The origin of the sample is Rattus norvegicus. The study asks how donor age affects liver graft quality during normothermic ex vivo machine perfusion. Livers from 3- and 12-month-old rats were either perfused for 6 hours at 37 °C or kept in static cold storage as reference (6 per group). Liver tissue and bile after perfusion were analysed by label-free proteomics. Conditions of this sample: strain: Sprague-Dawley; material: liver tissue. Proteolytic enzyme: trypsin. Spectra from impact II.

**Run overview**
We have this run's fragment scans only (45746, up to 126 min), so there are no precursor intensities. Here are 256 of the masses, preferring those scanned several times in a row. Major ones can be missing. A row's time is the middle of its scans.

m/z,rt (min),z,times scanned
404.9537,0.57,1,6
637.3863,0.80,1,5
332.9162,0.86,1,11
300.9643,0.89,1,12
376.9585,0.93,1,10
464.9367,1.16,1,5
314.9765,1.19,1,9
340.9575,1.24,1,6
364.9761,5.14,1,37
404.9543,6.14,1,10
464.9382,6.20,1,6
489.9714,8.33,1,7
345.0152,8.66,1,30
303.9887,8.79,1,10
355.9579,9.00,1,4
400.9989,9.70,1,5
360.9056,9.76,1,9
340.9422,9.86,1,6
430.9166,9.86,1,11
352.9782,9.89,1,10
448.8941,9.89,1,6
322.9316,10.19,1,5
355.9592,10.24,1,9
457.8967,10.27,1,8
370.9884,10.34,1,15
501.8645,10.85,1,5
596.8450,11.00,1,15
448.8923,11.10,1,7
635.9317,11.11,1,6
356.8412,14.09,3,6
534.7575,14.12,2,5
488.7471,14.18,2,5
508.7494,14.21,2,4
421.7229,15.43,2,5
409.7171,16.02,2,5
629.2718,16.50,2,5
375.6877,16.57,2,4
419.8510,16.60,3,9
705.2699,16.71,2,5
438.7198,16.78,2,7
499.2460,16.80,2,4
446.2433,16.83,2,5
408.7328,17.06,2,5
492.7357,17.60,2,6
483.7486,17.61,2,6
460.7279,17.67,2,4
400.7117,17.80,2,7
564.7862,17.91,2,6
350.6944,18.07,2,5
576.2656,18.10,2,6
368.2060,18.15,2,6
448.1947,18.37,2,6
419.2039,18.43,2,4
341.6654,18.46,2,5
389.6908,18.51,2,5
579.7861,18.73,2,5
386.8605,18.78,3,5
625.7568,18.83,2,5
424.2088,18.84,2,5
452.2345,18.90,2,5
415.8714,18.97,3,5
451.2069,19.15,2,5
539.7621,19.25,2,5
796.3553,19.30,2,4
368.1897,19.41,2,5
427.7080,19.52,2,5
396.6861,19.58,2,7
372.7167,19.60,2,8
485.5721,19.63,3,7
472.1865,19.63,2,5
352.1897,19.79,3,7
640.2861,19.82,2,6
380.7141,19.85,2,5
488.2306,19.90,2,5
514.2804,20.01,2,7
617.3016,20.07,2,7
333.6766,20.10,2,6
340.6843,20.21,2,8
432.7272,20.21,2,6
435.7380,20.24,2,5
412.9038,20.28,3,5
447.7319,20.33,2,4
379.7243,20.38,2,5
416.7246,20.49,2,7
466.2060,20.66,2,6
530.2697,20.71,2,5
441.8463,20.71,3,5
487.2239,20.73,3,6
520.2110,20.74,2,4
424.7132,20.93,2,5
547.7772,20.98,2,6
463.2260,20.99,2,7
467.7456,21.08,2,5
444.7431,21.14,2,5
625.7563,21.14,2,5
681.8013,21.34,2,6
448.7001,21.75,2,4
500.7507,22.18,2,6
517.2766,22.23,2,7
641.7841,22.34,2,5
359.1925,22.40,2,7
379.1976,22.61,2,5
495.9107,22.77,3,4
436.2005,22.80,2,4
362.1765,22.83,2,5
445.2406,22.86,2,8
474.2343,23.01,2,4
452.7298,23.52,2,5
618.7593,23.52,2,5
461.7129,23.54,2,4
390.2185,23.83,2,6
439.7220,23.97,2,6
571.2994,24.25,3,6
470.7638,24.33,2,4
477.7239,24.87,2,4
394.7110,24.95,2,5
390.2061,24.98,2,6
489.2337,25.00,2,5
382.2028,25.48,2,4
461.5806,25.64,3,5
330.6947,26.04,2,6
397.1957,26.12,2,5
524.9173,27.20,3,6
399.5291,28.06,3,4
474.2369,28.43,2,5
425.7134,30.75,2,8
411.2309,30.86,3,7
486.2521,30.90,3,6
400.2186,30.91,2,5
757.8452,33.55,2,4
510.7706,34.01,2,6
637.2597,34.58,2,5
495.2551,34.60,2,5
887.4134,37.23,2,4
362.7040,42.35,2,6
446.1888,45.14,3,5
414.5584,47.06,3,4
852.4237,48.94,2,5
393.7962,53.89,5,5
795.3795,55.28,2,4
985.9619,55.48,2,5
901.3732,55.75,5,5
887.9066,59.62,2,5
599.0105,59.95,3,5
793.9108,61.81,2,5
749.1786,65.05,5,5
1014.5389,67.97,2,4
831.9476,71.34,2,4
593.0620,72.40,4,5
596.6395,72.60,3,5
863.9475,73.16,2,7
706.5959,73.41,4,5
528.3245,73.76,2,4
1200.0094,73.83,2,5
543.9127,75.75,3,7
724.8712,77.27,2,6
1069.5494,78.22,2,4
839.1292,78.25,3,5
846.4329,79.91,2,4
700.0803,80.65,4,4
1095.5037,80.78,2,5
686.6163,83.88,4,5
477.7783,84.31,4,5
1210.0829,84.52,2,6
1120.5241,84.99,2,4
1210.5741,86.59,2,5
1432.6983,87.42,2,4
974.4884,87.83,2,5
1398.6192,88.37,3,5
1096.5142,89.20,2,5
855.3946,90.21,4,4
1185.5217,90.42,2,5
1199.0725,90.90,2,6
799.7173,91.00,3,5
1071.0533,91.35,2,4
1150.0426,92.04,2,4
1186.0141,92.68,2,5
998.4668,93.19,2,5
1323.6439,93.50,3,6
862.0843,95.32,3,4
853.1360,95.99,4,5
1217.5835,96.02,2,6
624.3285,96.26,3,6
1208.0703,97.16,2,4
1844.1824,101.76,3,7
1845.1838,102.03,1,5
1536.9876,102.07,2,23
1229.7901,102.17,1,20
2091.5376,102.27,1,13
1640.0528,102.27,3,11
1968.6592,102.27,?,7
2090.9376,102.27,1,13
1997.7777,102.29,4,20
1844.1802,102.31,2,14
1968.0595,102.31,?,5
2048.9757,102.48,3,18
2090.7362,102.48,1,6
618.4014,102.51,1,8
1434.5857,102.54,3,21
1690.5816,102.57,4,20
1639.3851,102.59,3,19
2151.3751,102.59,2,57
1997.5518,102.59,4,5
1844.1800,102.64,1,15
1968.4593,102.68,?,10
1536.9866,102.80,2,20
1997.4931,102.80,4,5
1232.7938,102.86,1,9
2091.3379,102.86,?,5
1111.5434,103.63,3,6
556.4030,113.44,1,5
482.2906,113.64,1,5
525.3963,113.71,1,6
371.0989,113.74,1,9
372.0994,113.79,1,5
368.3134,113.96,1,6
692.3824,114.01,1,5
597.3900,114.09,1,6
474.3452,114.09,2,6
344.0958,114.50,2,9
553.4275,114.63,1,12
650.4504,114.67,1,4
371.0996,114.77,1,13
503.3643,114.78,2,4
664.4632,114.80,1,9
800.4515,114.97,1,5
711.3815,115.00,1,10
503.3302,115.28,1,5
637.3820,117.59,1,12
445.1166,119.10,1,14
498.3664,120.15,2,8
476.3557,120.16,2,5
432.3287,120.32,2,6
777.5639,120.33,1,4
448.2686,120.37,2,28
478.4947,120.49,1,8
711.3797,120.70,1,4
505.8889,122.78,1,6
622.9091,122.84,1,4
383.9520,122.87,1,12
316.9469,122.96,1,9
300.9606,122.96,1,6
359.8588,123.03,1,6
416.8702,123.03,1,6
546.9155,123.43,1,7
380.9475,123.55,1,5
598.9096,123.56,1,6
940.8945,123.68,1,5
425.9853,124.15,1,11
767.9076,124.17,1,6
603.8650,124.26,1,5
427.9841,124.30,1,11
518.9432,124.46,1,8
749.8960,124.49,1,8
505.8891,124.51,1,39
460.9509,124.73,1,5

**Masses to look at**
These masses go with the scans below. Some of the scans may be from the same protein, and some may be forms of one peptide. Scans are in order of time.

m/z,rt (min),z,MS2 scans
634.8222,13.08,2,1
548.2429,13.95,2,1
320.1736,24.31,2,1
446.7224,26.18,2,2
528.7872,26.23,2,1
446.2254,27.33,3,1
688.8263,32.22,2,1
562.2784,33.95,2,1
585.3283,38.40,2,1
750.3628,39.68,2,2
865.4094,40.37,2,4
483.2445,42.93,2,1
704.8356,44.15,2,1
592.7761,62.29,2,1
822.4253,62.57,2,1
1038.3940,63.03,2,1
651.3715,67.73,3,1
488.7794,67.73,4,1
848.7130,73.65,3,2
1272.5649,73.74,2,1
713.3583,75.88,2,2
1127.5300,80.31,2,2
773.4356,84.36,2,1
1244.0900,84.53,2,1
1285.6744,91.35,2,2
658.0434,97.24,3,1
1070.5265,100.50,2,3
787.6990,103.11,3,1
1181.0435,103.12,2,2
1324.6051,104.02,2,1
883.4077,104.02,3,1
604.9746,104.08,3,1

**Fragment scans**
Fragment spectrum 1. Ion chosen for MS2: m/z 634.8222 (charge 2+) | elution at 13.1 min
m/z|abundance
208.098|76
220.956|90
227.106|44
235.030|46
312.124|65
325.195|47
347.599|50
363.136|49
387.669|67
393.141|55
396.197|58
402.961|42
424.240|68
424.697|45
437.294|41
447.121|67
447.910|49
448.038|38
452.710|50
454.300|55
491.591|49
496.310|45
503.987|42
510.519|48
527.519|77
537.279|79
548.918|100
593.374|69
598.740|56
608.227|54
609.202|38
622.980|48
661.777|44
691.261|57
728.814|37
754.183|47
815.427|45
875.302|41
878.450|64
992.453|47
Top hit: no confident match

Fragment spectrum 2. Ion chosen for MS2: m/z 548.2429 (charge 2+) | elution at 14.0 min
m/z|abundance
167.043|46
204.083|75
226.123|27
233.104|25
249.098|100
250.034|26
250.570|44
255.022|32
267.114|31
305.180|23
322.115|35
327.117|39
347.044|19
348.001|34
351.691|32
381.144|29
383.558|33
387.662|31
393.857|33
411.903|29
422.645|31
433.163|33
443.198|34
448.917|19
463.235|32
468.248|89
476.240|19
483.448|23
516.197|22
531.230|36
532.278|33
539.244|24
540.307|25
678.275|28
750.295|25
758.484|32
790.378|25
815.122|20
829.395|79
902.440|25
Top hit: EHMETYGTK
Match probability: 0.90
Protein: Sterol carrier protein 2 (Scp2, P11915)
Peaks accounted for:
249.098 b2-H2O
468.248 y4
267.114 b2
539.244 precursor-H2O++
305.180 y3

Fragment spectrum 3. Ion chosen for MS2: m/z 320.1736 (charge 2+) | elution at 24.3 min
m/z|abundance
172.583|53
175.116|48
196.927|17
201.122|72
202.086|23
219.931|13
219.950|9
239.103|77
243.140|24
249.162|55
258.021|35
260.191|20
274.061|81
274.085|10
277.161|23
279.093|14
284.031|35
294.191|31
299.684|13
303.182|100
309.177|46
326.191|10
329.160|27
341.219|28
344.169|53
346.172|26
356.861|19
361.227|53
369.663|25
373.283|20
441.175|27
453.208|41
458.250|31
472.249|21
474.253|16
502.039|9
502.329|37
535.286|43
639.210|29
Top hit: unassigned

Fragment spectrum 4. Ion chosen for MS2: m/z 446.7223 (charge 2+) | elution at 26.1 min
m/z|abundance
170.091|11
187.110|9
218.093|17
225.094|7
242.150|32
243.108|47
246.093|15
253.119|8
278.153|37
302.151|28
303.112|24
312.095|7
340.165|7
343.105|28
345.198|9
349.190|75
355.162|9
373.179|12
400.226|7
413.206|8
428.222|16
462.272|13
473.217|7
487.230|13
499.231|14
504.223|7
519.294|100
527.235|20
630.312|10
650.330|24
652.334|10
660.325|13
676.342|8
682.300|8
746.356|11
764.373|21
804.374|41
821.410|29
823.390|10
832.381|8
Top hit: AGNMGLAMK
Match probability: 0.99
Protein: Sterol carrier protein 2 (Scp2, P11915)
Peaks accounted for:
519.294 y5
349.190 y3
243.108 b3
804.374 y8-NH3
278.153 y2
242.150 GLA internal
821.410 y8
302.151 MGL internal
650.330 y6
303.112 GNM internal
764.373 y7
527.235 b6-NH3
462.272 y4
225.094 b3-H2O

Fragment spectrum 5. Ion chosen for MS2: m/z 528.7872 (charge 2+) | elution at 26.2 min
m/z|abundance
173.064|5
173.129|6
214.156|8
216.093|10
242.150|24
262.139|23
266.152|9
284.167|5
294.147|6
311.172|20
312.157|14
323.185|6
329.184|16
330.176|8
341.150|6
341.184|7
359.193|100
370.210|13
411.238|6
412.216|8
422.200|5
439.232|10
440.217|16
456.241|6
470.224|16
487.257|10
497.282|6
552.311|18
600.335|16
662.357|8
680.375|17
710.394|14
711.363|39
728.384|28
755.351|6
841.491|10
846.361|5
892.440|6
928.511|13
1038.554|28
Top hit: QSLQLQPDK
Match probability: 0.99
Protein: Sterol carrier protein 2 (Scp2, P11915)
Peaks accounted for:
359.193 y3
711.363 y6-NH3
728.384 y6
242.150 LQ internal
262.139 y2
311.172 b3-H2O
552.311 b5-H2O
680.375 b6-H2O
470.224 y4-NH3
329.184 b3
600.335 y5
440.217 b4-NH3
312.157 b3-NH3
710.394 y6-H2O
928.511 y8
370.210 QLQ internal
439.232 b4-H2O
841.491 y7
487.257 y4
214.156 LQ-CO internal
341.184 y3-H2O
456.241 y8-NH3++
892.440 b8-H2O

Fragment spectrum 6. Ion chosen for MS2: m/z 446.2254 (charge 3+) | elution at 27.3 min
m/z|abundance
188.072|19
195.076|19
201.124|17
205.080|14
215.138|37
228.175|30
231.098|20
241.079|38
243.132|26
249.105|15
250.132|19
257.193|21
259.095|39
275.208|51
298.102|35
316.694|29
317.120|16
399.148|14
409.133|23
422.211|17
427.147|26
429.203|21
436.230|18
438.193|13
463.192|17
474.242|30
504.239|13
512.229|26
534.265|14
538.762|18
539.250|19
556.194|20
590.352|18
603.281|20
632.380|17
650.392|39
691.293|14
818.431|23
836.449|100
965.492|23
Top hit: LEEEGEEFVKK
Match probability: 0.99
Protein: Sterol carrier protein 2 (Scp2, P11915)
Peaks accounted for:
836.449 y7
275.208 y2
650.392 y5
215.138 a2
474.242 y8-H2O++
316.694 y5-H2O++
243.132 b2
965.492 y8
818.431 y7-H2O
603.281 y10-H2O++
539.250 y9-NH3++
538.762 y9-H2O++
632.380 y5-H2O

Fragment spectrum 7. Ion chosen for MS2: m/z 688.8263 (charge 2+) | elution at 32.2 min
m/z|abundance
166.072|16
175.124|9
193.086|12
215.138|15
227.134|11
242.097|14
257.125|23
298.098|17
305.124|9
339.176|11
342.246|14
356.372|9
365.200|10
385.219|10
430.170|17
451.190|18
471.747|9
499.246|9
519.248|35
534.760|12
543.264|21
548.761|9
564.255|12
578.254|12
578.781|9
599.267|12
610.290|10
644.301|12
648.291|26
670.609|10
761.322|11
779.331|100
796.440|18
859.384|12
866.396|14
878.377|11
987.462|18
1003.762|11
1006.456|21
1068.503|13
Top hit: ELQQVMESQER
Match probability: 0.99
Protein: RCG28487 (Gbp7, A6HW64)
Peaks accounted for:
779.331 y6
519.248 y4
648.291 y5
1006.456 y8
215.138 a2
761.322 y6-H2O
499.246 b4

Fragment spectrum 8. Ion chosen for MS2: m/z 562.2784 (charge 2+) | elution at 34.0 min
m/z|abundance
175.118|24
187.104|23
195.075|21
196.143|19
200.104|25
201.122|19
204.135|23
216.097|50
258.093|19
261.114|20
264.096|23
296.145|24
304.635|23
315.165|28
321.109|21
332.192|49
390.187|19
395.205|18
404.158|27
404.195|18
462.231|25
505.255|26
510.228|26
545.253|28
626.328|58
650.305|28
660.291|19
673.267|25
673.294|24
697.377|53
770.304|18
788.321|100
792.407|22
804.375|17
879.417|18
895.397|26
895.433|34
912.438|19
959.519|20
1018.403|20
Top hit: NPQSAFFQGK
Match probability: 0.99
Protein: Sterol carrier protein 2 (Scp2, P11915)
Peaks accounted for:
626.328 y5
697.377 y6
332.192 y3
895.433 y8-NH3
315.165 y3-NH3
505.255 y9++
462.231 y4-NH3
187.104 y2-NH3
204.135 y2
195.075 b2-NH3

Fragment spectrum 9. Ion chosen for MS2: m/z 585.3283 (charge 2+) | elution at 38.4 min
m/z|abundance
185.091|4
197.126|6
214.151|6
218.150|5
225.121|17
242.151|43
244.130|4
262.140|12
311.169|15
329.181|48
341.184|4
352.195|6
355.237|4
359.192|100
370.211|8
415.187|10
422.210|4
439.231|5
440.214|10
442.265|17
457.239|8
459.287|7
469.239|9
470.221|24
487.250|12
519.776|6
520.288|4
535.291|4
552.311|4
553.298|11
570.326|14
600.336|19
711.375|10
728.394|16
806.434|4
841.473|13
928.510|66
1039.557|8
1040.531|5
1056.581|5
Relative to scan 5, the neutral mass is about 113.08 Da heavier. Recurring here: scan 5's y2, y3, y4, y5, y6, y7 and y8. Moved by the same mass: scan 5's b3 to 442.265 (b4 here).
Top hit: LQSLQLQPDK
Match probability: 0.99
Protein: Sterol carrier protein 2 (Scp2, P11915)
Peaks accounted for:
359.192 y3
928.510 y8
329.181 b3
242.151 b2
470.221 y4-NH3
600.336 y5
225.121 b2-NH3
442.265 b4
728.394 y6
311.169 b3-H2O
570.326 b5
841.473 y7
262.140 y2
487.250 y4
553.298 b5-NH3
711.375 y6-NH3
469.239 y4-H2O
370.211 QLQ internal
457.239 QSLQ internal
1039.557 y9-NH3
214.151 a2
519.776 y9-H2O++
1056.581 y9
355.237 LQL internal
341.184 y3-H2O
244.130 y2-H2O
552.311 b5-H2O

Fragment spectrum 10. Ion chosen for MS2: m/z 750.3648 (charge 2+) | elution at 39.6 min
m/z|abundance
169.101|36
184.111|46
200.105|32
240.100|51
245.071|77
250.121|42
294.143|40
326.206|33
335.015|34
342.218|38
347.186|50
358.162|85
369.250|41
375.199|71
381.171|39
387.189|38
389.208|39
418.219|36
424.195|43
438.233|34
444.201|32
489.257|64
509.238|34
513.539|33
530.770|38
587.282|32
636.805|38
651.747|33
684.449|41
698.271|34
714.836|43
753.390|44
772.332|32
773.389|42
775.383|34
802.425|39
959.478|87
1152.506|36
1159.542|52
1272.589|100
Top hit: QVPDTPSGLEEAEK
Match probability: 0.90
Protein: Low affinity immunoglobulin gamma Fc region receptor II (Fcgr2, Q63203)
Peaks accounted for:
1272.589 y12
959.478 y9
347.186 y3
530.770 y10++
636.805 y12++
775.383 y7

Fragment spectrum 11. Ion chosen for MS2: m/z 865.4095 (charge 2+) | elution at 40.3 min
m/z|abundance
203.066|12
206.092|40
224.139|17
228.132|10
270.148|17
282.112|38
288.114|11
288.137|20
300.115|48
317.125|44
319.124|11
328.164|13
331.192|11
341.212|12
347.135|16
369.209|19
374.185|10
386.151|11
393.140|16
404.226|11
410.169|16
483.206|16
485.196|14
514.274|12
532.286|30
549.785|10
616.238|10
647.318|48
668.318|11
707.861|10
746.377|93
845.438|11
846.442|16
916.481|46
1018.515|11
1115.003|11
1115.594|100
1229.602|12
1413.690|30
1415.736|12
Top hit: MGQPSDPTAVVDQQTR
Match probability: 0.99
Protein: Choline dehydrogenase, mitochondrial (Chdh, Q6UPE0)
Peaks accounted for:
746.377 y6
647.318 y5
916.481 y8
317.125 b3
1413.690 y13
532.286 y4
369.209 PTAV internal
483.206 b5-H2O
514.274 y4-H2O
203.066 SD internal
1229.602 y11
404.226 y3
845.438 y7
616.238 b6

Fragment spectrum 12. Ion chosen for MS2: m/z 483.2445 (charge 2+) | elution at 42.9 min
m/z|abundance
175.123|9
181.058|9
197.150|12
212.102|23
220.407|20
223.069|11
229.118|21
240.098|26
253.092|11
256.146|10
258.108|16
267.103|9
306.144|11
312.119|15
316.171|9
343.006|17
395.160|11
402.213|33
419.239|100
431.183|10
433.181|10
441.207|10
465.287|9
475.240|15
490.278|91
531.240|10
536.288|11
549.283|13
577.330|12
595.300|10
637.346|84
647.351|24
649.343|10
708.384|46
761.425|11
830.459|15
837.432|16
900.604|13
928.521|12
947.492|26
Top hit: QEAFAPFR
Match probability: 0.99
Protein: Choline dehydrogenase, mitochondrial (Chdh, Q6UPE0)
Peaks accounted for:
419.239 y3
490.278 y4
637.346 y5
708.384 y6
402.213 y3-NH3
240.098 b2-H2O
258.108 b2
837.432 y7
312.119 b3-NH3

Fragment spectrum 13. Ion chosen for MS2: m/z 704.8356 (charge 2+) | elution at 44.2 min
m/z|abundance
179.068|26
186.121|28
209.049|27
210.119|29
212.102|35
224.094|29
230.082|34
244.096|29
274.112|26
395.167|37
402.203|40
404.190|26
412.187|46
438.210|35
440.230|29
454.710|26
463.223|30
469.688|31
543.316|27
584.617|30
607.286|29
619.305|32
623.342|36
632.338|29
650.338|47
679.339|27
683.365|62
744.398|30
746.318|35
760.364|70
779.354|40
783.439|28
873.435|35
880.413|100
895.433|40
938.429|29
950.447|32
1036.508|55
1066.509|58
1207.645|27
Top hit: ENVSVTEDNFVR
Match probability: 0.90
Protein: Crystallin zeta like 1 (Cryzl1, Q5XI39)
Peaks accounted for:
880.413 y7
1066.509 y9
650.338 y5
412.187 b4-H2O
779.354 y6
244.096 b2

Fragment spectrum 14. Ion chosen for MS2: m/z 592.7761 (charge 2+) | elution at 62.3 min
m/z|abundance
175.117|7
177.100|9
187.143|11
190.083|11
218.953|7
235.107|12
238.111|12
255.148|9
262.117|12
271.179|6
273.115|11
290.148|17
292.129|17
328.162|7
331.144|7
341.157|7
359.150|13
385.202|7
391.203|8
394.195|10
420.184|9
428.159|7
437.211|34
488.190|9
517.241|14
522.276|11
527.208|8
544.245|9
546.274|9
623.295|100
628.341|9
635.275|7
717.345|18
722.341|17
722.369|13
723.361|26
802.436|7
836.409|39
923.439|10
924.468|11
Top hit: GGFSNVWFDR
Match probability: 0.99
Protein: palmitoyl-protein hydrolase (Lyplal1, A0ABK0LED6)
Peaks accounted for:
623.295 y4
836.409 y6
437.211 y3
292.129 GFS internal
290.148 y2
722.369 y5
235.107 FS internal
262.117 b3
273.115 y2-NH3
923.439 y7
420.184 y3-NH3
544.245 b6-H2O
175.117 y1
331.144 b4-H2O

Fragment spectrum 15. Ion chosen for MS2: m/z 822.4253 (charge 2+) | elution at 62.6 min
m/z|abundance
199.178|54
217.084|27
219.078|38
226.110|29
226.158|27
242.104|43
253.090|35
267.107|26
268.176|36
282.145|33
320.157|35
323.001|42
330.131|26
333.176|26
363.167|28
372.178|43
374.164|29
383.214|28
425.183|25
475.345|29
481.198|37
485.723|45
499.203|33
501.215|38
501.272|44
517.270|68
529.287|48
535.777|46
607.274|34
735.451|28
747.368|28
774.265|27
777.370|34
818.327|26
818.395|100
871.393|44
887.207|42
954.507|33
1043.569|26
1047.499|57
Top hit: LLEELEVATEPTGSR
Match probability: 0.60
Protein: Immunoglobulin-binding protein 1 (Igbp1, O08836), if the peptide is right
Peaks accounted for:
818.395 y8
517.270 y5
199.178 a2
747.368 y7

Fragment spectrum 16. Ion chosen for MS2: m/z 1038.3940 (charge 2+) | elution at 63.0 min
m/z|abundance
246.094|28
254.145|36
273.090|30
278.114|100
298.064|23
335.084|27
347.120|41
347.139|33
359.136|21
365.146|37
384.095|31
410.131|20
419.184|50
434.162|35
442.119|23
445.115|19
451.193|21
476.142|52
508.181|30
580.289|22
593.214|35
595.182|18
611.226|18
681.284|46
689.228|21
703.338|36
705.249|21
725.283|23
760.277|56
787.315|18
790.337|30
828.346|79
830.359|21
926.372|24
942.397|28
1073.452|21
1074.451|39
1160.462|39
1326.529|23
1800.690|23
Top hit: GGYMDDGGYSMNFNMSSSR
Match probability: 0.60
Protein: RNA binding motif protein, X-linked-like-1 (Rbmxl1, D4AE41) (or a close relative), if the peptide is right
Peaks accounted for:
278.114 b3
419.184 y4-NH3
1160.462 y10
942.397 y8
1073.452 y9

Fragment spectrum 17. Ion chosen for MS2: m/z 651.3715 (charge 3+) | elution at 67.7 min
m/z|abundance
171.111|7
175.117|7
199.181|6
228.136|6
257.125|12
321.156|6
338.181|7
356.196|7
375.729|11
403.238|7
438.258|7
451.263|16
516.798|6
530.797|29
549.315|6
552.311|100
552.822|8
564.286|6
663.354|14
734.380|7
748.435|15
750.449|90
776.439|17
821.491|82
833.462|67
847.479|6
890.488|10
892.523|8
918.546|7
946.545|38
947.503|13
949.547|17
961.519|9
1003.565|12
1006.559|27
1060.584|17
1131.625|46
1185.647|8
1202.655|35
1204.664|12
Top hit: VALQHNLGLGGAAVVTLYR
Match probability: 0.99
Protein: Sterol carrier protein 2 (Scp2, P11915)
Peaks accounted for:
552.311 y4
750.449 y6
821.491 y7
833.462 b8
1131.625 b12
946.545 b9
1202.655 b13
530.797 b11++
1006.559 y10
1060.584 b11
949.547 y9
776.439 b7
451.263 y3
663.354 b6
1003.565 b10
257.125 GGAA internal
375.729 y6++
1185.647 b13-NH3
892.523 y8
438.258 y8-NH3++
918.546 a9
338.181 y2
171.111 b2
175.117 y1
549.315 b5
321.156 y2-NH3

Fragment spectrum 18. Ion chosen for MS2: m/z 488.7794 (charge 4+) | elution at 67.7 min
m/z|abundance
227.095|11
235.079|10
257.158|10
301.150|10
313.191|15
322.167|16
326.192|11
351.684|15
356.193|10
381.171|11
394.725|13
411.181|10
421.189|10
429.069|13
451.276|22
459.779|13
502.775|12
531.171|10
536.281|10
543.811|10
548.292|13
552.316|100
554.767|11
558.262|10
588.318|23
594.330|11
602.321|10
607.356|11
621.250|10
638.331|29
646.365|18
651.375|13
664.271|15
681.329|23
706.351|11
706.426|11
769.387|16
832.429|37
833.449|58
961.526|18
Top hit: VALQHNLGLGGAAVVTLYR
Match probability: 0.60
Protein: Sterol carrier protein 2 (Scp2, P11915), if the peptide is right
Peaks accounted for:
552.316 y4
833.449 b8
651.375 y5
326.192 y5++

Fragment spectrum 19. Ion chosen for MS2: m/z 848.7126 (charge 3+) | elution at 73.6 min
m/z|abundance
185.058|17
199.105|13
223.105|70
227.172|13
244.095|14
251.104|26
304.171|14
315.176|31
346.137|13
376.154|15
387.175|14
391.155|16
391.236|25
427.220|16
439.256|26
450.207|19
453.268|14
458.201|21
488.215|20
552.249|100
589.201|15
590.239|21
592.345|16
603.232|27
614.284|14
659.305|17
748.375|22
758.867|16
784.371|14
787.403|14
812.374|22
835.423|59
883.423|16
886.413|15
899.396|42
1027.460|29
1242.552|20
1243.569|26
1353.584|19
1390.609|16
Top hit: HSVNNPYSQFQDEYSLDEIMK
Match probability: 0.90
Protein: Sterol carrier protein 2 (Scp2, P11915)
Peaks accounted for:
552.249 b5
835.423 y7
899.396 b8
1027.460 b9
391.236 y3
812.374 b7
1242.552 y10
450.207 b8++
1353.584 y11-NH3
784.371 a7

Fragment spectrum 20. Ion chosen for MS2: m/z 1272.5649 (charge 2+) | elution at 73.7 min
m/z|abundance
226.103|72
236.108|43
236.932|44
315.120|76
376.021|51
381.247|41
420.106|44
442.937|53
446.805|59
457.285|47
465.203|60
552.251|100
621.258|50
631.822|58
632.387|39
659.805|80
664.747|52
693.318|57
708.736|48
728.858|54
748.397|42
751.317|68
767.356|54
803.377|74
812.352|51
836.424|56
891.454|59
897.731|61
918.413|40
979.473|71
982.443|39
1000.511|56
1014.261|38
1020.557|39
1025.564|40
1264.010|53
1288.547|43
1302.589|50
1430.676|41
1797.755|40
Top hit: HSVNNPYSQFQDEYSLDEIMK
Match probability: 0.60
Protein: Sterol carrier protein 2 (Scp2, P11915), if the peptide is right
Peaks accounted for:
552.251 b5
1302.589 b11
748.397 y6

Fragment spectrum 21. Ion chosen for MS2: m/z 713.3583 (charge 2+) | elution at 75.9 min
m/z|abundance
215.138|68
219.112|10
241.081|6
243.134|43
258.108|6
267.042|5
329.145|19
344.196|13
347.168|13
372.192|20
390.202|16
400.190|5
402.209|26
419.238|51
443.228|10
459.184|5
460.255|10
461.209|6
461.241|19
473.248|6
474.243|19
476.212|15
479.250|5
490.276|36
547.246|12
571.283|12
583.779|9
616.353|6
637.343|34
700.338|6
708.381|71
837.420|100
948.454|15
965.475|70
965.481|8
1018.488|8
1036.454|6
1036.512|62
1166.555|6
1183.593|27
Compared with scan 12, this peptide measures about 460.23 Da heavier. Recurring here: that scan's y3, y4, y5, y6 and y7.
Top hit: EIFAQEAFAPFR
Match probability: 0.99
Protein: Choline dehydrogenase, mitochondrial (Chdh, Q6UPE0)
Peaks accounted for:
837.420 y7
708.381 y6
215.138 a2
1036.512 y9
419.238 y3
243.134 b2
490.276 y4
637.343 y5
1183.593 y10
402.209 y3-NH3
372.192 b3-H2O
329.145 AQE internal
474.243 y8-H2O++
461.241 b4
390.202 b3
476.212 FAQE internal
948.454 y8-NH3
347.168 FAQ internal
571.283 b5-H2O
219.112 FA internal
460.255 IFAQ internal
443.228 b4-H2O
583.779 y10-NH3++
965.481 y8
473.248 y4-NH3
258.108 QE internal
1166.555 y10-NH3

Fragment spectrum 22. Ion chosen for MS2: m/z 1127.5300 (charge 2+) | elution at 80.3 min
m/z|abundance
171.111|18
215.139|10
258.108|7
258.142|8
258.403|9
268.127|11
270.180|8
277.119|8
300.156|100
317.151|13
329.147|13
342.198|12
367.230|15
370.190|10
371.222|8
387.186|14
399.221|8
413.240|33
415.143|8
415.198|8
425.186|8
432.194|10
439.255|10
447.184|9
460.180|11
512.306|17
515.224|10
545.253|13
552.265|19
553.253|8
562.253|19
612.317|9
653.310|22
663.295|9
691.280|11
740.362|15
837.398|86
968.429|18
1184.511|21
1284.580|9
Top hit: AVEIVAQEMVTDMPSTFEEK
Match probability: 0.90
Protein: Sterol carrier protein 2 (Scp2, P11915)
Peaks accounted for:
300.156 b3
837.398 y7
413.240 b4
653.310 y5
1184.511 y10
562.253 PSTFE internal
552.265 y4
171.111 b2
968.429 y8
512.306 b5
387.186 y3-H2O
329.147 AQE internal
258.142 y2-H2O
277.119 FE internal
258.108 QE internal

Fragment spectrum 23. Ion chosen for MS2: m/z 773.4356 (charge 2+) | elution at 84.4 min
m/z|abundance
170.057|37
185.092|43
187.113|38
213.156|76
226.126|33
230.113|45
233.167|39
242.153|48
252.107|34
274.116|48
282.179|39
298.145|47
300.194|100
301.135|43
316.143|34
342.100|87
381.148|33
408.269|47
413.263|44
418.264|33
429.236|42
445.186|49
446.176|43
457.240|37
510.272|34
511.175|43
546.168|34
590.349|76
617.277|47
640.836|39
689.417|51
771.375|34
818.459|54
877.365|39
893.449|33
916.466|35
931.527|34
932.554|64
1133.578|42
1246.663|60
Top hit: SVLLDSLEVTASLAK
Match probability: 0.90
Protein: N-acetylglutamate synthase (Nags, D4A904)
Peaks accounted for:
300.194 b3
590.349 y6
818.459 y8
689.417 y7
282.179 b3-H2O
418.264 y4

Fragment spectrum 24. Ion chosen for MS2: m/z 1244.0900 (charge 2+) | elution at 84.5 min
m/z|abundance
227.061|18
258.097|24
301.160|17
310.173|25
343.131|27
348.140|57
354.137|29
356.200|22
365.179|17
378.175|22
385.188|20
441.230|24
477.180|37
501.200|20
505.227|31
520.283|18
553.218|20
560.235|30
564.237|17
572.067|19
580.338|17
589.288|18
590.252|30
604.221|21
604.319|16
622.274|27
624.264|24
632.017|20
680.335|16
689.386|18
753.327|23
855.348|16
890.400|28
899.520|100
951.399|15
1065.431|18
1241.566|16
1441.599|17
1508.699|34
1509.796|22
Top hit: EFFAEQNLSYTEEPLTEIAGAK
Match probability: 0.60
Protein: Thiopurine S-methyltransferase (Tpmt, Q9Z0T0), if the peptide is right
Peaks accounted for:
899.520 y9
624.264 b5
689.386 y7
1441.599 b12-H2O

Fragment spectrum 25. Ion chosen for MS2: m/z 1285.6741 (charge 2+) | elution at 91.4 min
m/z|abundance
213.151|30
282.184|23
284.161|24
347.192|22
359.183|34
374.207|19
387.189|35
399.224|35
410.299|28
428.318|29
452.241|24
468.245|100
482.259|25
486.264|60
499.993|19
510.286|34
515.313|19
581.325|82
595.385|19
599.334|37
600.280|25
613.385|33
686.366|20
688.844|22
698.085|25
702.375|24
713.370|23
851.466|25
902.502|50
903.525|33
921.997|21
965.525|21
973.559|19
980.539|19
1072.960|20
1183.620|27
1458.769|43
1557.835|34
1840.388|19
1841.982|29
Top hit: VIDASIMPSVVSGNLNAPTIMIAEK
Match probability: 0.90
Protein: Choline dehydrogenase, mitochondrial (Chdh, Q6UPE0)
Peaks accounted for:
468.245 b5-H2O
581.325 b6-H2O
486.264 b5
902.502 y8
1458.769 y14
599.334 b6
387.189 IDAS internal
399.224 b4
1557.835 y15
1183.620 y11-NH3
284.161 PSV internal
347.192 y3
686.366 y13++

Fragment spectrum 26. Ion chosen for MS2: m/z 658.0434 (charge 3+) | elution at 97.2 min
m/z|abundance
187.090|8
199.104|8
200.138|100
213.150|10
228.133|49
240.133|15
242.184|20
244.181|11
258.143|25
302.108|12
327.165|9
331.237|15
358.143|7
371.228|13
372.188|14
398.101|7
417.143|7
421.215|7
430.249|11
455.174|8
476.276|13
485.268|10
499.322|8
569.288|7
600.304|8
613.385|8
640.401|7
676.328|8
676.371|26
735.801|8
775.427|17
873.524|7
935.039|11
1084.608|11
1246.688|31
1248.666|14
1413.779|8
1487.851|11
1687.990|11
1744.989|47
Top hit: NLGSLLKPGGFLVMVDALK
Match probability: 0.99
Protein: Nicotinamide N-methyltransferase (Nnmt, A0ABK0M0V0)
Peaks accounted for:
200.138 a2
228.133 b2
1744.989 y17
1246.688 y12
676.371 y6
258.143 LGS internal
242.184 y2-H2O
775.427 y7
331.237 y3
240.133 LGS-H2O internal
372.188 b4
371.228 LGSL internal
1487.851 y14
1084.608 b11
1687.990 y16
485.268 b5

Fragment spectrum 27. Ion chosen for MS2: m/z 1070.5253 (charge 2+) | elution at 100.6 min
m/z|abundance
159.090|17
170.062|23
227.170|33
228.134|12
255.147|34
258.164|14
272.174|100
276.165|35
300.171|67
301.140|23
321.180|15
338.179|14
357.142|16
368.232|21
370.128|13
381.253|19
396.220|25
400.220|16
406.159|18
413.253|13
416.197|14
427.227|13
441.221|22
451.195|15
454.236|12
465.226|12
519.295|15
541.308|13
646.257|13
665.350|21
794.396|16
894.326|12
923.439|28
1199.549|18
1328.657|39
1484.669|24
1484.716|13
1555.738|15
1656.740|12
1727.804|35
Top hit: WLLATAGVEFEEEFLETR
Match probability: 0.99
Protein: Glutathione S-transferase alpha-4 (Gsta4, P14942)
Peaks accounted for:
272.174 a2
300.171 b2
1328.657 b12-H2O
1727.804 y15
276.165 y2
923.439 y7
1484.669 y12
665.350 y5
406.159 EFE internal
1199.549 y9
159.090 immonium W
794.396 y6
1555.738 y13
413.253 b3
228.134 AGV internal
1656.740 y14

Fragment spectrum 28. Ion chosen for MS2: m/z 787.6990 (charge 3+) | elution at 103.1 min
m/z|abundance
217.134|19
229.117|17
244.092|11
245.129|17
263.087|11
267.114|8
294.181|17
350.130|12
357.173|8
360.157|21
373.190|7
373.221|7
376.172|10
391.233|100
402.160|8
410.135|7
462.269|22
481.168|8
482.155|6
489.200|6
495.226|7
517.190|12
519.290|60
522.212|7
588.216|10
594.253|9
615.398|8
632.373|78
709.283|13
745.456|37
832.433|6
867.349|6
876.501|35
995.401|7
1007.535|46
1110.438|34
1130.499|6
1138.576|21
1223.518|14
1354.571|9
Top hit: IDMYADGTQDLMMMIIGAPFK
Match probability: 0.99
Protein: Glutathione S-transferase alpha-4 (Gsta4, P14942)
Peaks accounted for:
391.233 y3
632.373 y6
519.290 y5
1007.535 y9
745.456 y7
876.501 y8
1110.438 b10
462.269 y4
360.157 b3
1138.576 y10
217.134 LM-CO internal
229.117 b2
294.181 y2
245.129 LM internal
1223.518 b11
709.283 b6
350.130 YAD internal
244.092 QD internal
263.087 MM internal
376.172 LMM internal
594.253 b5
1354.571 b12
402.160 DGTQ internal
357.173 QDL internal
995.401 b9
373.221 y3-H2O
410.135 DMY internal
867.349 b8

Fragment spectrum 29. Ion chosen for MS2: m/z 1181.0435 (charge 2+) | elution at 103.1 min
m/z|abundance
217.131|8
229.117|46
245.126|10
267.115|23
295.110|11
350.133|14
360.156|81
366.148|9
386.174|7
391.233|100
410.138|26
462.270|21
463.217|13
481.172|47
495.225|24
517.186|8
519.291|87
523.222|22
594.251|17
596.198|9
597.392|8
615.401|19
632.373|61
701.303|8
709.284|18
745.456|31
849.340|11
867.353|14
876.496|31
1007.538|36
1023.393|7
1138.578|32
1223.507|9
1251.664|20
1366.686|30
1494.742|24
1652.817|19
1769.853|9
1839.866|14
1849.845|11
The same neutral mass as scan 28, at another charge and at about the same time. Shared peaks include scan 28's y3, y4, y5, y6, y7, y8, y9 and y10.
Top hit: IDMYADGTQDLMMMIIGAPFK
Match probability: 0.99
Protein: Glutathione S-transferase alpha-4 (Gsta4, P14942)
Peaks accounted for:
391.233 y3
519.291 y5
360.156 b3
632.373 y6
481.172 DMYA internal
229.117 b2
1007.538 y9
1138.578 y10
876.496 y8
745.456 y7
1366.686 y12
410.138 DMY internal
495.225 a4
1494.742 y13
267.115 MY-CO internal
523.222 b4
462.270 y4
1251.664 y11
1652.817 y15
709.284 b6
594.251 b5
867.353 b8
350.133 YAD internal
295.110 MY internal
849.340 b8-H2O
245.126 PF internal
366.148 MYA internal
1223.507 b11
217.131 PF-CO internal

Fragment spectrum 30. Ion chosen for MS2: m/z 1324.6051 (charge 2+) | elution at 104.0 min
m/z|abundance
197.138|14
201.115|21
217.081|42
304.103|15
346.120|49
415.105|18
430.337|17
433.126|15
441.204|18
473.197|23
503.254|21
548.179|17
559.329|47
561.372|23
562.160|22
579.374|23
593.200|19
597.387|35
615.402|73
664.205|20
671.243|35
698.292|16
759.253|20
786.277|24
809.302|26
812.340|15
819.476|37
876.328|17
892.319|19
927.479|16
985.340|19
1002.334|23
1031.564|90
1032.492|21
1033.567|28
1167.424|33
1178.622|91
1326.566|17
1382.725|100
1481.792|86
Top hit: SEEIDDSDEFVGFFPDFIWVVR
Match probability: 0.90
Protein: RCG28487 (Gbp7, A6HW64)
Peaks accounted for:
1382.725 y11
1178.622 y9
1031.564 y8
1481.792 y12
346.120 b3
559.329 y4
217.081 b2
819.476 y6
671.243 b6-H2O
1167.424 b10
1002.334 b9-H2O
441.204 b4-H2O

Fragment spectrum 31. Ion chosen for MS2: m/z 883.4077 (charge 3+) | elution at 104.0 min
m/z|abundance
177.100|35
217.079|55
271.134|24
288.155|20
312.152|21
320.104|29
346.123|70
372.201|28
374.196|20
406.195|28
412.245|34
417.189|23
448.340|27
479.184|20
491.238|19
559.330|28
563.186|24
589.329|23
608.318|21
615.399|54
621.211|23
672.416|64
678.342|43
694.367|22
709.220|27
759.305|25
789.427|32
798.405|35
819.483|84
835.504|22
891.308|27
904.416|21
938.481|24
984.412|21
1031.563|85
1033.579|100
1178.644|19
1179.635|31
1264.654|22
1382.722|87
The same neutral mass as scan 30, in a different charge state and at about the same time. The peaks in common include scan 30's b2, b3, y4, y6, y8, y9 and y11.
Top hit: SEEIDDSDEFVGFFPDFIWVVR
Match probability: 0.90
Protein: RCG28487 (Gbp7, A6HW64)
Peaks accounted for:
1382.722 y11
1031.563 y8
819.483 y6
346.123 b3
672.416 y5
217.079 b2
559.330 y4
891.308 b8
1178.644 y9

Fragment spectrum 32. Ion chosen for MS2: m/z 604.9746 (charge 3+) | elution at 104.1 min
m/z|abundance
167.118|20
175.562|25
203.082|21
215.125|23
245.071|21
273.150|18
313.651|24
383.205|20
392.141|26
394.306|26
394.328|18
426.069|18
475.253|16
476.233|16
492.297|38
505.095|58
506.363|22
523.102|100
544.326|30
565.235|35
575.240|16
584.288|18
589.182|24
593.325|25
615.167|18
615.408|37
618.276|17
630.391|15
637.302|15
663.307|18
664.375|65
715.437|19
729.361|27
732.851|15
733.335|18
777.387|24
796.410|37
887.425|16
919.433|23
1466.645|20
Top hit: ATFDEVLELMATGFLR
Match probability: 0.60
Protein: HEAT repeat containing 5B (Heatr5b, A0ABK0LGW6), if the peptide is right
Peaks accounted for:
664.375 y6
492.297 y4
663.307 b6
887.425 b8-H2O

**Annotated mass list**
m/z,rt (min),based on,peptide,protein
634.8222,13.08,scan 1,unknown,-
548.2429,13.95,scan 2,EHMETYGTK,Scp2
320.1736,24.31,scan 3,unknown,-
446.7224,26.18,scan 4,AGNMGLAMK,Scp2
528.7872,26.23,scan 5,QSLQLQPDK,Scp2
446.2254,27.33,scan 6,LEEEGEEFVKK,Scp2
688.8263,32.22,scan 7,ELQQVMESQER,Gbp7
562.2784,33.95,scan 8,NPQSAFFQGK,Scp2
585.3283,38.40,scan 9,LQSLQLQPDK,Scp2
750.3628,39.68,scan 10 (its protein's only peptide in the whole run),QVPDTPSGLEEAEK,Fcgr2 (rests on one peptide)
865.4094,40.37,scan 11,MGQPSDPTAVVDQQTR,Chdh
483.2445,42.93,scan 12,QEAFAPFR,Chdh
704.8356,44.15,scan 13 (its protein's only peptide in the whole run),ENVSVTEDNFVR,Cryzl1 (rests on one peptide)
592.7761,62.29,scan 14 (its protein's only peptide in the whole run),GGFSNVWFDR,Lyplal1 (rests on one peptide)
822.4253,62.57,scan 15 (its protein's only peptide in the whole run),LLEELEVATEPTGSR (uncertain),"Igbp1, if the peptide is right (rests on one peptide)"
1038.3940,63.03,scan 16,GGYMDDGGYSMNFNMSSSR (uncertain),"Rbmxl1 (or a close relative), if the peptide is right"
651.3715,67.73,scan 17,VALQHNLGLGGAAVVTLYR,Scp2
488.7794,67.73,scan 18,VALQHNLGLGGAAVVTLYR (uncertain),"Scp2, if the peptide is right"
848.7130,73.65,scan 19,HSVNNPYSQFQDEYSLDEIMK,Scp2
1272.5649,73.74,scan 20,HSVNNPYSQFQDEYSLDEIMK (uncertain),"Scp2, if the peptide is right"
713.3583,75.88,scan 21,EIFAQEAFAPFR,Chdh
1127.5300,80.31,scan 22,AVEIVAQEMVTDMPSTFEEK,Scp2
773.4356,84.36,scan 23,SVLLDSLEVTASLAK,Nags
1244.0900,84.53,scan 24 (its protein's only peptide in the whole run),EFFAEQNLSYTEEPLTEIAGAK (uncertain),"Tpmt, if the peptide is right (rests on one peptide)"
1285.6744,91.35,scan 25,VIDASIMPSVVSGNLNAPTIMIAEK,Chdh
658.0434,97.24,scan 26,NLGSLLKPGGFLVMVDALK,Nnmt
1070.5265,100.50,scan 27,WLLATAGVEFEEEFLETR,Gsta4
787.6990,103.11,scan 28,IDMYADGTQDLMMMIIGAPFK,Gsta4
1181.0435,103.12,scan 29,IDMYADGTQDLMMMIIGAPFK,Gsta4
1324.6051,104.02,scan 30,SEEIDDSDEFVGFFPDFIWVVR,Gbp7
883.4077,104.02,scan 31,SEEIDDSDEFVGFFPDFIWVVR,Gbp7
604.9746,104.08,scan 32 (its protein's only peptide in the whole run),ATFDEVLELMATGFLR (uncertain),"Heatr5b, if the peptide is right (rests on one peptide)"

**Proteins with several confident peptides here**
- Scans 2, 4, 5, 6, 8, 9, 17, 19 and 22: 9 peptides of Sterol carrier protein 2 (Scp2, P11915). These scans cover residues 169-177, 191-211, 251-270, 386-404, 444-454, 513-522 and 526-544 of its 547 residues. Scans 18 and 20 may belong here too.
- Scans 7, 30 and 31: 2 peptides of RCG28487 (Gbp7, A6HW64). These scans cover residues 160-181 and 511-521 of its 627 residues.
- Scans 11, 12, 21 and 25: 4 peptides of Choline dehydrogenase, mitochondrial (Chdh, Q6UPE0). These scans cover residues 476-487, 523-538 and 547-571 of its 599 residues.
- Scans 27, 28 and 29: 2 peptides of Glutathione S-transferase alpha-4 (Gsta4, P14942). These scans cover residues 21-38 and 92-112 of its 222 residues.